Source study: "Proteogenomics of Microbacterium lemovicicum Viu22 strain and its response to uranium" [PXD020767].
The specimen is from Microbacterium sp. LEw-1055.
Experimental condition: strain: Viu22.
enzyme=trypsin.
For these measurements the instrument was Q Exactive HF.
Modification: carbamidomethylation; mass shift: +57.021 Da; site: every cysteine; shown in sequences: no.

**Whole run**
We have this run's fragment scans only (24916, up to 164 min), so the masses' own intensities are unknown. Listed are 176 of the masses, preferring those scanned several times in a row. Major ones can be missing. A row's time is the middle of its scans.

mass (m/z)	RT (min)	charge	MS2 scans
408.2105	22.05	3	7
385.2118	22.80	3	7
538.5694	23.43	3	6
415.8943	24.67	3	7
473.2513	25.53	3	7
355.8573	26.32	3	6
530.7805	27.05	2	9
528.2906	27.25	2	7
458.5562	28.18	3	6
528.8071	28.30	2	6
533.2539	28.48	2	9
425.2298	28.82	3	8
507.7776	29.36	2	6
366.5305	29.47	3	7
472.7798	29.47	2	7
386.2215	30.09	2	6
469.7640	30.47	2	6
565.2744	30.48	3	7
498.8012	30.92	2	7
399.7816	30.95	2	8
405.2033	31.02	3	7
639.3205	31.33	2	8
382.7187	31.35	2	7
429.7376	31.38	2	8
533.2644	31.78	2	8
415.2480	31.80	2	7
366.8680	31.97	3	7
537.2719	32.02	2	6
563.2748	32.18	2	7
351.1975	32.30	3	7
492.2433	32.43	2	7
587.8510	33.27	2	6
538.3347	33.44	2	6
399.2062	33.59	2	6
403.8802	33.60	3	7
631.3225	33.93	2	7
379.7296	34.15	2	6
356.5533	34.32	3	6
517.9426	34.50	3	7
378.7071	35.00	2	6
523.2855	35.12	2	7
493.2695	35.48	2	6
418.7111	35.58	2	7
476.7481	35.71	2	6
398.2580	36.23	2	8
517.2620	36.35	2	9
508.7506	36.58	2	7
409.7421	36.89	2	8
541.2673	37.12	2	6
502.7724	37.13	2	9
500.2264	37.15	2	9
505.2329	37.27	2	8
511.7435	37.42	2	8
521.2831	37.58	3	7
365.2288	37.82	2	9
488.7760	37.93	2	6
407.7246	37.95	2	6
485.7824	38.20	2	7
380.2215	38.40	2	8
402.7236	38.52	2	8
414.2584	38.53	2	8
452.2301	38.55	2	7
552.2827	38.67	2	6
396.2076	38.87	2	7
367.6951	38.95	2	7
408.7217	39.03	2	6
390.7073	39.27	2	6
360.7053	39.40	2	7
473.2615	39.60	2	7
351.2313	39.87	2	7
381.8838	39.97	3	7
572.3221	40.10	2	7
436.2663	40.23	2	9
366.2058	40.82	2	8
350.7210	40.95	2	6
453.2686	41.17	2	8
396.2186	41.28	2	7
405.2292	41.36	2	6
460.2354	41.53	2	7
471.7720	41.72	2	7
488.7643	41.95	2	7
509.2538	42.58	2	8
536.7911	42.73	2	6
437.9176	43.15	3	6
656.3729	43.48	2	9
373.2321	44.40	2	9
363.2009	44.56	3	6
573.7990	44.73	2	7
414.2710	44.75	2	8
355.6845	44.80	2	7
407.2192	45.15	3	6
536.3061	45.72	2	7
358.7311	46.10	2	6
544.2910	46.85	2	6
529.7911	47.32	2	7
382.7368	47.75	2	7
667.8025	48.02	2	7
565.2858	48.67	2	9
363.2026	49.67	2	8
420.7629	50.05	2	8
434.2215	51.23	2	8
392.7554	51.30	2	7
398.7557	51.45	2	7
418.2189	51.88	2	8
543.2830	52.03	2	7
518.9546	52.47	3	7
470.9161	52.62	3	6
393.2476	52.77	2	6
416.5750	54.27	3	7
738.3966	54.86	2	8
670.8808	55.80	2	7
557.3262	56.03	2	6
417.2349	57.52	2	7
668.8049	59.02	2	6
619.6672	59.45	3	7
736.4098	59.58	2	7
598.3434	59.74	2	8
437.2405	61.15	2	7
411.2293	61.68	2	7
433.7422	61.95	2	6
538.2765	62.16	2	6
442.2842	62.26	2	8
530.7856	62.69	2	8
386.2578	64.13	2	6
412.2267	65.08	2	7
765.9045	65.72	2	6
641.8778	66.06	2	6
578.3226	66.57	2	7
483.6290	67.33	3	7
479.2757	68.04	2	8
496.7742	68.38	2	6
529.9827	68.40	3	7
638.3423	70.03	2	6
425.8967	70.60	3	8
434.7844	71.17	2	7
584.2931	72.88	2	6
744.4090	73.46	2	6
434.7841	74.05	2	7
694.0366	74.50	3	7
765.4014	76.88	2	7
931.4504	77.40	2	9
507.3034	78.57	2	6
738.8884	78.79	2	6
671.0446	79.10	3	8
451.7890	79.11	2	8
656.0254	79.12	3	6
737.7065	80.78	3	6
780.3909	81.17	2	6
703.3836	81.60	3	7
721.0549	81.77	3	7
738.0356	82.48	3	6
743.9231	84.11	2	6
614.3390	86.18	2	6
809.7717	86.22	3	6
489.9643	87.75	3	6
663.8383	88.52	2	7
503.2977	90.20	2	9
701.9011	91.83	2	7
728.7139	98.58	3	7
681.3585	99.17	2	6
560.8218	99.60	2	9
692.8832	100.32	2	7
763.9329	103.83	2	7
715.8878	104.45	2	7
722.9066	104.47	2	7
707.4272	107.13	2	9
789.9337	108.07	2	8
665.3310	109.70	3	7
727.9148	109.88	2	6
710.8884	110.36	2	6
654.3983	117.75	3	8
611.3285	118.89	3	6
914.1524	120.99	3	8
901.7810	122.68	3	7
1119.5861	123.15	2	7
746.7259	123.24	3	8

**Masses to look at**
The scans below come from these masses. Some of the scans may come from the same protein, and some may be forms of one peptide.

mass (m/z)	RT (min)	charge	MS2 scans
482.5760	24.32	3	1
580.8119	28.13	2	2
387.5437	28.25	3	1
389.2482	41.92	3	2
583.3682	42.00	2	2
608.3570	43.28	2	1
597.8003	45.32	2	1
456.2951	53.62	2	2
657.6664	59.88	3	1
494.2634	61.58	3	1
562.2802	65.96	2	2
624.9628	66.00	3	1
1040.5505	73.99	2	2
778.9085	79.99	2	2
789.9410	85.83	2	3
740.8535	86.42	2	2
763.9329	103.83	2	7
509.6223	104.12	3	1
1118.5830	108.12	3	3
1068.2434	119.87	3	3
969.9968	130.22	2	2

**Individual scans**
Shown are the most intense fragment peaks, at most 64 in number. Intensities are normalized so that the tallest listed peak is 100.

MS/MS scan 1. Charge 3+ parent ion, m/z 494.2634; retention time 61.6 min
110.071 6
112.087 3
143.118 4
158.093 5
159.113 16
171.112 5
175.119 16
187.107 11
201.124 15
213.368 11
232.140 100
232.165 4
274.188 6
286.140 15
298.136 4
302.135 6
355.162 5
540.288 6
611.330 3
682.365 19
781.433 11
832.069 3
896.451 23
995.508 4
Suggested sequence: IGDLSVDVAAHEVR 0.99
What each peak is:
| m/z | ion |
|---|---|
| 175.119 | y1 |
| 274.188 | y2 |
| 540.288 | y4 |
| 611.330 | y5 |
| 682.365 | y6 |
| 781.433 | y7 |
| 896.451 | y8 |
| 171.112 | b2 |
| 286.140 | b3 |
| 158.093 | y1-NH3 |
| 143.118 | a2 |
| 159.113 | internal SV-CO |
| 187.107 | internal SV |
| 201.124 | internal LS |
| 302.135 | internal SVD |
| 110.071 | imm H |
| 112.087 | imm R-NH3 |

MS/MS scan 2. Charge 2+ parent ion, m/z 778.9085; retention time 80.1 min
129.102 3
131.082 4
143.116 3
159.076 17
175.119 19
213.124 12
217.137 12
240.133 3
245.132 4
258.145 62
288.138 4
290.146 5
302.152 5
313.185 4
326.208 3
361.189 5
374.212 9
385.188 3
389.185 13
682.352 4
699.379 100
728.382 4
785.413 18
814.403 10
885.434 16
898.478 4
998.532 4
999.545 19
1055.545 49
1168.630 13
Suggested sequence: TGVMIGIADPVEQAR 0.99
What each peak is:
| m/z | ion |
|---|---|
| 175.119 | y1 |
| 374.212 | y3 |
| 699.379 | y6 |
| 814.403 | y7 |
| 885.434 | y8 |
| 998.532 | y9 |
| 1055.545 | y10 |
| 1168.630 | y11 |
| 728.382 | y14 2+ |
| 159.076 | b2 |
| 258.145 | b3 |
| 389.185 | b4 |
| 682.352 | y6-NH3 |
| 240.133 | b3-H2O |
| 131.082 | a2 |
| 361.189 | a4 |
| 217.137 | internal MI-CO |
| 245.132 | internal MI |
| 288.138 | internal GVM |
| 302.152 | internal MIG |

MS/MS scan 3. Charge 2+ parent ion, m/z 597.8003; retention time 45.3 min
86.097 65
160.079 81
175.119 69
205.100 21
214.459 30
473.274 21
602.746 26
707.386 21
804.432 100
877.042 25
Suggested sequence: MTGTPYAAGGIR 0.90
What each peak is:
| m/z | ion |
|---|---|
| 175.119 | y1 |
| 473.274 | y5 |
| 707.386 | y7 |
| 804.432 | y8 |
| 205.100 | a2 |
| 86.097 | imm L/I |

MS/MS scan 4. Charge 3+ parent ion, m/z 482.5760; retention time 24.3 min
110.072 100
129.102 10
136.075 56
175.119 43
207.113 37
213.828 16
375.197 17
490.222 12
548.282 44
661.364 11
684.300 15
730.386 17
Suggested sequence: RVYELTGHDAER 0.99
What each peak is:
| m/z | ion |
|---|---|
| 175.119 | y1 |
| 375.197 | y3 |
| 490.222 | y4 |
| 684.300 | y6 |
| 548.282 | b4 |
| 661.364 | b5 |
| 110.072 | imm H |
| 136.075 | imm Y |

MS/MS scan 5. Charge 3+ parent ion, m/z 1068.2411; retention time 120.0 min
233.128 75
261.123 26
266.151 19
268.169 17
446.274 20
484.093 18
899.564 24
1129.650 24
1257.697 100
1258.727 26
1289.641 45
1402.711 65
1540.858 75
Suggested sequence: ITAPDGLHGANIELPYPSVGATEQVLLTAVR 0.60; anything else 0.40
What each peak is:
| m/z | ion |
|---|---|
| 446.274 | y4 |
| 899.564 | y8 |
| 1129.650 | y10 |
| 1257.697 | y12 |
| 1540.858 | y15 |
| 1289.641 | b13 |
| 1402.711 | b14 |
| 268.169 | b3-H2O |
| 233.128 | internal PY-CO |
| 261.123 | internal PY |

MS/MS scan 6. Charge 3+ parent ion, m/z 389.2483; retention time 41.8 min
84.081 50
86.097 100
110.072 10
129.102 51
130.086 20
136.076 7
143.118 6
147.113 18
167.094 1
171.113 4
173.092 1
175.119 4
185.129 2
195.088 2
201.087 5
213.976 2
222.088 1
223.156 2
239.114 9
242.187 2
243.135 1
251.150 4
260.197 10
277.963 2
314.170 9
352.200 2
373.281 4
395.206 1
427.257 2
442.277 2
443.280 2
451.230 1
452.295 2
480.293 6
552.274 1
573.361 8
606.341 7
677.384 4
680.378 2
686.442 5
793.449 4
Suggested sequence: LKTHIAEILK 0.99
What each peak is:
| m/z | ion |
|---|---|
| 147.113 | y1 |
| 260.197 | y2 |
| 373.281 | y3 |
| 573.361 | y5 |
| 686.442 | y6 |
| 242.187 | b2 |
| 480.293 | b4 |
| 129.102 | y1-H2O |
| 130.086 | y1-NH3 |
| 452.295 | a4 |
| 173.092 | internal AE-CO |
| 185.129 | internal IA |
| 201.087 | internal AE |
| 223.156 | internal HI-CO |
| 239.114 | internal TH |
| 243.135 | internal EI |
| 251.150 | internal HI |
| 314.170 | internal IAE |
| 352.200 | internal THI |
| 427.257 | internal IAEI |
| 451.230 | internal HIAE |
| 84.081 | imm K-NH3 |
| 86.097 | imm L/I |
| 110.072 | imm H |

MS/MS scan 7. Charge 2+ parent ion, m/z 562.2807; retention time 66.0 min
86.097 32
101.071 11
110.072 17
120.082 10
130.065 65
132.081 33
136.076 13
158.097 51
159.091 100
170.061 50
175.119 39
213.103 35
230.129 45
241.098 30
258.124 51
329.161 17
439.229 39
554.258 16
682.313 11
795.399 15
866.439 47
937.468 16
Suggested sequence: WAALQDYTR 0.99
What each peak is:
| m/z | ion |
|---|---|
| 175.119 | y1 |
| 439.229 | y3 |
| 554.258 | y4 |
| 682.313 | y5 |
| 795.399 | y6 |
| 866.439 | y7 |
| 937.468 | y8 |
| 258.124 | b2 |
| 329.161 | b3 |
| 230.129 | a2 |
| 86.097 | imm L/I |
| 101.071 | imm Q |
| 136.076 | imm Y |
| 159.091 | imm W |

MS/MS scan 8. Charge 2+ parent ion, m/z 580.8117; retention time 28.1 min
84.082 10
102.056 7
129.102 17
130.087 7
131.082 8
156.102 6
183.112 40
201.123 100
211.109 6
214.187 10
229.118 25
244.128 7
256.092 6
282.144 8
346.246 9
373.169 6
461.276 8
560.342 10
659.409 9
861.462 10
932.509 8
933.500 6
Suggested sequence: EVASDVVDKAK 0.99
What each peak is:
| m/z | ion |
|---|---|
| 346.246 | y3 |
| 461.276 | y4 |
| 560.342 | y5 |
| 659.409 | y6 |
| 861.462 | y8 |
| 932.509 | y9 |
| 229.118 | b2 |
| 129.102 | y1-H2O |
| 130.087 | y1-NH3 |
| 211.109 | b2-H2O |
| 282.144 | b3-H2O |
| 102.056 | a1 |
| 201.123 | a2 |
| 244.128 | internal DK |
| 84.082 | imm K-NH3 |

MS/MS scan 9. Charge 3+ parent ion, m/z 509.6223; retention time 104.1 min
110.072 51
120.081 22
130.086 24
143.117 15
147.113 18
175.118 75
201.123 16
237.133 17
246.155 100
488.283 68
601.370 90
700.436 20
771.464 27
Suggested sequence: AGLSAQEVAVLLEAR 0.90
What each peak is:
| m/z | ion |
|---|---|
| 175.118 | y1 |
| 246.155 | y2 |
| 488.283 | y4 |
| 601.370 | y5 |
| 700.436 | y6 |
| 771.464 | y7 |
| 201.123 | internal LS |

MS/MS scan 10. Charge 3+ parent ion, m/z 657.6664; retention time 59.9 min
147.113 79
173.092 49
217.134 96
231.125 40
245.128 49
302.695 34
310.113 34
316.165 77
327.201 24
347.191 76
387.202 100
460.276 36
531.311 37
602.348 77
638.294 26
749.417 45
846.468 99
Suggested sequence: AEKHGDLTEGSPFAAIAEK 0.90
What each peak is:
| m/z | ion |
|---|---|
| 147.113 | y1 |
| 347.191 | y3 |
| 460.276 | y4 |
| 531.311 | y5 |
| 602.348 | y6 |
| 749.417 | y7 |
| 846.468 | y8 |
| 638.294 | b6 |
| 173.092 | a2 |
| 217.134 | internal PF-CO |
| 245.128 | internal PF |
| 310.113 | internal HGD |
| 316.165 | internal PFA |
| 327.201 | internal AAIA |
| 387.202 | internal PFAA |

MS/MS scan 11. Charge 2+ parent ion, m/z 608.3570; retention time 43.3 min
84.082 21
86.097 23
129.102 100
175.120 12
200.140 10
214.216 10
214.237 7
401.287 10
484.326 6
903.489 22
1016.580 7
Suggested sequence: AKLTNTADLIR 0.90
Source protein: Ribonucleoside-diphosphate reductase subunit beta (MTE01_09550, A0A4Y3QLH7, Microbacterium testaceum)
What each peak is:
| m/z | ion |
|---|---|
| 175.120 | y1 |
| 401.287 | y3 |
| 903.489 | y8 |
| 1016.580 | y9 |
| 200.140 | b2 |
| 84.082 | imm K-NH3 |
| 86.097 | imm L/I |

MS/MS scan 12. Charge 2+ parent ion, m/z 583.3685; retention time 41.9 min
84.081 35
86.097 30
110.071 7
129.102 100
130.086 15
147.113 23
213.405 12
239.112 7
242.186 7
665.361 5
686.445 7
Same neutral mass as scan 6, in a different charge state and at about the same time. Recurring here: that scan's b2, y1 and y6.
Suggested sequence: LKTHIAEILK 0.90
What each peak is:
| m/z | ion |
|---|---|
| 147.113 | y1 |
| 686.445 | y6 |
| 242.186 | b2 |
| 129.102 | y1-H2O |
| 130.086 | y1-NH3 |
| 84.081 | imm K-NH3 |
| 86.097 | imm L/I |
| 110.071 | imm H |

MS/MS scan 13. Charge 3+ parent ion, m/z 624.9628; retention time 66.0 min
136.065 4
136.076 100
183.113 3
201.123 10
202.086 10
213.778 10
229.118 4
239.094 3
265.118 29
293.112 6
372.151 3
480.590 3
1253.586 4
Suggested sequence: YEEVVDLVRDQHQDGA 0.60; anything else 0.40
What each peak is:
| m/z | ion |
|---|---|
| 1253.586 | y11 |
| 293.112 | b2 |
| 372.151 | y4-H2O |
| 265.118 | a2 |
| 201.123 | internal EV-CO |
| 229.118 | internal EV |
| 136.076 | imm Y |

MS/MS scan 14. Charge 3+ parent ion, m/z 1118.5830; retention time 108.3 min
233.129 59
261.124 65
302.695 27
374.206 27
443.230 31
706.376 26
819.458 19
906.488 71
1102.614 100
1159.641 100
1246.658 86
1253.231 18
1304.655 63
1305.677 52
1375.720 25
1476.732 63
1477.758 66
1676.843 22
Suggested sequence: KELSSSASTSVNLPYLSLTESGPVSLSETITR 0.90
What each peak is:
| m/z | ion |
|---|---|
| 706.376 | y6 |
| 819.458 | y7 |
| 906.488 | y8 |
| 1102.614 | y10 |
| 1159.641 | y11 |
| 1246.658 | y12 |
| 1375.720 | y13 |
| 1476.732 | y14 |
| 1676.843 | y16 |
| 1304.655 | b13 |
| 233.129 | internal PY-CO |
| 261.124 | internal PY |
| 374.206 | internal LPY |

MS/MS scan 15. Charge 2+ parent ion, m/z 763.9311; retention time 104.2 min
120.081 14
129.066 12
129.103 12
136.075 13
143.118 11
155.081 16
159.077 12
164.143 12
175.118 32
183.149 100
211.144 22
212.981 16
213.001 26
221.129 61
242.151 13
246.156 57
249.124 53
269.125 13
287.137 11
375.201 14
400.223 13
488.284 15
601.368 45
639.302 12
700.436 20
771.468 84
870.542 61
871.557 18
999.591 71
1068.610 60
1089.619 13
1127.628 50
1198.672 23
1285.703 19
Same neutral mass as scan 9, at another charge and at about the same time. Recurring here: scan 9's y1, y2, y4, y5, y6 and y7.
Suggested sequence: AGLSAQEVAVLLEAR 0.99
What each peak is:
| m/z | ion |
|---|---|
| 175.118 | y1 |
| 246.156 | y2 |
| 375.201 | y3 |
| 488.284 | y4 |
| 601.368 | y5 |
| 700.436 | y6 |
| 771.468 | y7 |
| 870.542 | y8 |
| 999.591 | y9 |
| 1127.628 | y10 |
| 1198.672 | y11 |
| 1285.703 | y12 |
| 129.066 | b2 |
| 242.151 | b3 |
| 400.223 | b5 |
| 639.302 | b7-H2O |
| 159.077 | internal SA |
| 269.125 | internal SAQ-H2O |
| 287.137 | internal SAQ |

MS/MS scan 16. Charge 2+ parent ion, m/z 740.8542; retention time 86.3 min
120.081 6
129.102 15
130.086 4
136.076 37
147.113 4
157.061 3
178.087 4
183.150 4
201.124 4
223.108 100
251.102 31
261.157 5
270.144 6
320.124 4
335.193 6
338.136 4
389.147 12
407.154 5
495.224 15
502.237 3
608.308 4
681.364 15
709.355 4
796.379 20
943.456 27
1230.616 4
Suggested sequence: SYSSIFSTLCSTK 0.99
Source protein: Ribonucleoside-diphosphate reductase subunit beta (MTE01_09550, A0A4Y3QLH7, Microbacterium testaceum)
What each peak is:
| m/z | ion |
|---|---|
| 147.113 | y1 |
| 335.193 | y3 |
| 495.224 | y4 |
| 608.308 | y5 |
| 709.355 | y6 |
| 796.379 | y7 |
| 943.456 | y8 |
| 1230.616 | y11 |
| 251.102 | b2 |
| 338.136 | b3 |
| 129.102 | y1-H2O |
| 130.086 | y1-NH3 |
| 320.124 | b3-H2O |
| 407.154 | b4-H2O |
| 223.108 | a2 |
| 201.124 | internal SI |
| 120.081 | imm F |
| 136.076 | imm Y |

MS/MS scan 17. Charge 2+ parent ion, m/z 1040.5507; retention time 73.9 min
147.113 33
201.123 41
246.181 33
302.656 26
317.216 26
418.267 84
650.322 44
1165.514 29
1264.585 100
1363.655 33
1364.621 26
Suggested sequence: LVGGDHAGEEAEVVVTVTAVK 0.90
What each peak is:
| m/z | ion |
|---|---|
| 147.113 | y1 |
| 246.181 | y2 |
| 317.216 | y3 |
| 418.267 | y4 |
| 650.322 | b7 |
| 1165.514 | b12 |
| 1264.585 | b13 |
| 1363.655 | b14 |
| 201.123 | internal VT |

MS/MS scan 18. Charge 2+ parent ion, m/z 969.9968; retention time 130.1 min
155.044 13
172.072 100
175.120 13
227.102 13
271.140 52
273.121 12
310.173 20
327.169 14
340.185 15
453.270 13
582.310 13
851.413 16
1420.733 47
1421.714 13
Suggested sequence: GNVFTPELIETWIEYK 0.90
What each peak is:
| m/z | ion |
|---|---|
| 310.173 | y2 |
| 1420.733 | y11 |
| 172.072 | b2 |
| 271.140 | b3 |
| 155.044 | b2-NH3 |
| 227.102 | internal PE |
| 340.185 | internal PEL |
| 453.270 | internal PELI |
| 582.310 | internal PELIE |

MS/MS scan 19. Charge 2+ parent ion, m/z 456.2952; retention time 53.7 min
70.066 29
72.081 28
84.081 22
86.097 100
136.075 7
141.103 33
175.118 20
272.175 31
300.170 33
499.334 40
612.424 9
Suggested sequence: LWIPVKR 0.98
Source protein: 2,3-bisphosphoglycerate-dependent phosphoglycerate mutase (gpm, A0A4Y3QIS8, Microbacterium testaceum)
What each peak is:
| m/z | ion |
|---|---|
| 175.118 | y1 |
| 499.334 | y4 |
| 612.424 | y5 |
| 300.170 | b2 |
| 272.175 | a2 |
| 70.066 | imm P |
| 72.081 | imm V |
| 84.081 | imm K-NH3 |
| 86.097 | imm L/I |

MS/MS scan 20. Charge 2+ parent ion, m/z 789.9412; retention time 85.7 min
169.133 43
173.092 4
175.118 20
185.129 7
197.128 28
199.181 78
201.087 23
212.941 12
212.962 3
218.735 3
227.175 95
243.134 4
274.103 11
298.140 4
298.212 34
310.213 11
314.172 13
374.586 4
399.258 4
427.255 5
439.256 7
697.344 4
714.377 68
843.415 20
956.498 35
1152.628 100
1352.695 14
Suggested sequence: LLAEPVLEPAEIER 0.99
Source protein: MmgE/PrpD family protein (NMQ05_15990, A0ACD4B4Z7, Microbacterium maritypicum)
What each peak is:
| m/z | ion |
|---|---|
| 175.118 | y1 |
| 714.377 | y6 |
| 843.415 | y7 |
| 956.498 | y8 |
| 1152.628 | y10 |
| 1352.695 | y12 |
| 227.175 | b2 |
| 298.212 | b3 |
| 427.255 | b4 |
| 697.344 | y6-NH3 |
| 199.181 | a2 |
| 399.258 | a4 |
| 169.133 | internal PV-CO |
| 173.092 | internal AE-CO |
| 185.129 | internal LA |
| 197.128 | internal PV |
| 201.087 | internal AE |
| 243.134 | internal LE |
| 298.140 | internal AEP |
| 310.213 | internal PVL |
| 314.172 | internal LAE |
| 439.256 | internal EPVL |

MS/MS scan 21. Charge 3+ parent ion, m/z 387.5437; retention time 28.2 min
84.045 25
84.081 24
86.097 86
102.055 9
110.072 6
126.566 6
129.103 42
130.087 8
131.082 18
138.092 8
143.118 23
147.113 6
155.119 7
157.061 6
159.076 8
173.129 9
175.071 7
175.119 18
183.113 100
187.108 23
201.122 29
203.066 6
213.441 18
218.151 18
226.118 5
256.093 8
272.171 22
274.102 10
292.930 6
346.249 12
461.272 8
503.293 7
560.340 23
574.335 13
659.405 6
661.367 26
Same neutral mass as scan 8, at another charge and at about the same time. The peaks in common include that scan's y3, y4, y5 and y6.
Suggested sequence: EVASDVVDKAK 0.99
What each peak is:
| m/z | ion |
|---|---|
| 147.113 | y1 |
| 218.151 | y2 |
| 346.249 | y3 |
| 461.272 | y4 |
| 560.340 | y5 |
| 659.405 | y6 |
| 129.103 | y1-H2O |
| 130.087 | y1-NH3 |
| 102.055 | a1 |
| 201.122 | a2 |
| 84.045 | imm E-H2O |
| 84.081 | imm K-NH3 |

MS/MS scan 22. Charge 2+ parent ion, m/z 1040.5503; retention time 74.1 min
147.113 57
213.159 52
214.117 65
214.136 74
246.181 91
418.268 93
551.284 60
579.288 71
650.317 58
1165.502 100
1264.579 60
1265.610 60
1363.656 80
Same precursor as scan 17 and at about the same time. Shared peaks include scan 17's b7, b12, b13, b14, y1, y2 and y4.
Suggested sequence: LVGGDHAGEEAEVVVTVTAVK 0.90
What each peak is:
| m/z | ion |
|---|---|
| 147.113 | y1 |
| 246.181 | y2 |
| 418.268 | y4 |
| 213.159 | b2 |
| 579.288 | b6 |
| 650.317 | b7 |
| 1165.502 | b12 |
| 1264.579 | b13 |
| 1363.656 | b14 |
| 214.117 | internal VGG |

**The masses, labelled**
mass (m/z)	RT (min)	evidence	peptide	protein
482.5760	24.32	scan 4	RVYELTGHDAER	-
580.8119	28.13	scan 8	EVASDVVDKAK	-
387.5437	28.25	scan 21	EVASDVVDKAK	-
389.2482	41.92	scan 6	LKTHIAEILK	-
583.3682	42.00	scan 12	LKTHIAEILK	-
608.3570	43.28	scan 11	AKLTNTADLIR	Ribonucleoside-diphosphate reductase subunit beta (A0A4Y3QLH7)
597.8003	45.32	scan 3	MTGTPYAAGGIR	-
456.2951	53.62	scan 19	LWIPVKR	gpm
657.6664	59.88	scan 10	AEKHGDLTEGSPFAAIAEK	-
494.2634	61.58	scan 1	IGDLSVDVAAHEVR	-
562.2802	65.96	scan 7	WAALQDYTR	-
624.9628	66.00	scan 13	YEEVVDLVRDQHQDGA (uncertain)	-
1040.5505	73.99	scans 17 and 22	LVGGDHAGEEAEVVVTVTAVK	-
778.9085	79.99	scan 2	TGVMIGIADPVEQAR	-
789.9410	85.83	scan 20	LLAEPVLEPAEIER	MmgE/PrpD family protein (A0ACD4B4Z7)
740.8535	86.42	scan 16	SYSSIFSTLCSTK	Ribonucleoside-diphosphate reductase subunit beta (A0A4Y3QLH7)
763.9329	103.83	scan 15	AGLSAQEVAVLLEAR	-
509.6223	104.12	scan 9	AGLSAQEVAVLLEAR	-
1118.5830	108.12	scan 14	KELSSSASTSVNLPYLSLTESGPVSLSETITR	-
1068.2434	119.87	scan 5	ITAPDGLHGANIELPYPSVGATEQVLLTAVR (uncertain)	-
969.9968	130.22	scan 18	GNVFTPELIETWIEYK	-

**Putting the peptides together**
- Scans 11 and 16: 2 peptides of Ribonucleoside-diphosphate reductase subunit beta (MTE01_09550, A0A4Y3QLH7, Microbacterium testaceum). These scans cover residues 109-121 and 181-191 of its 324 residues.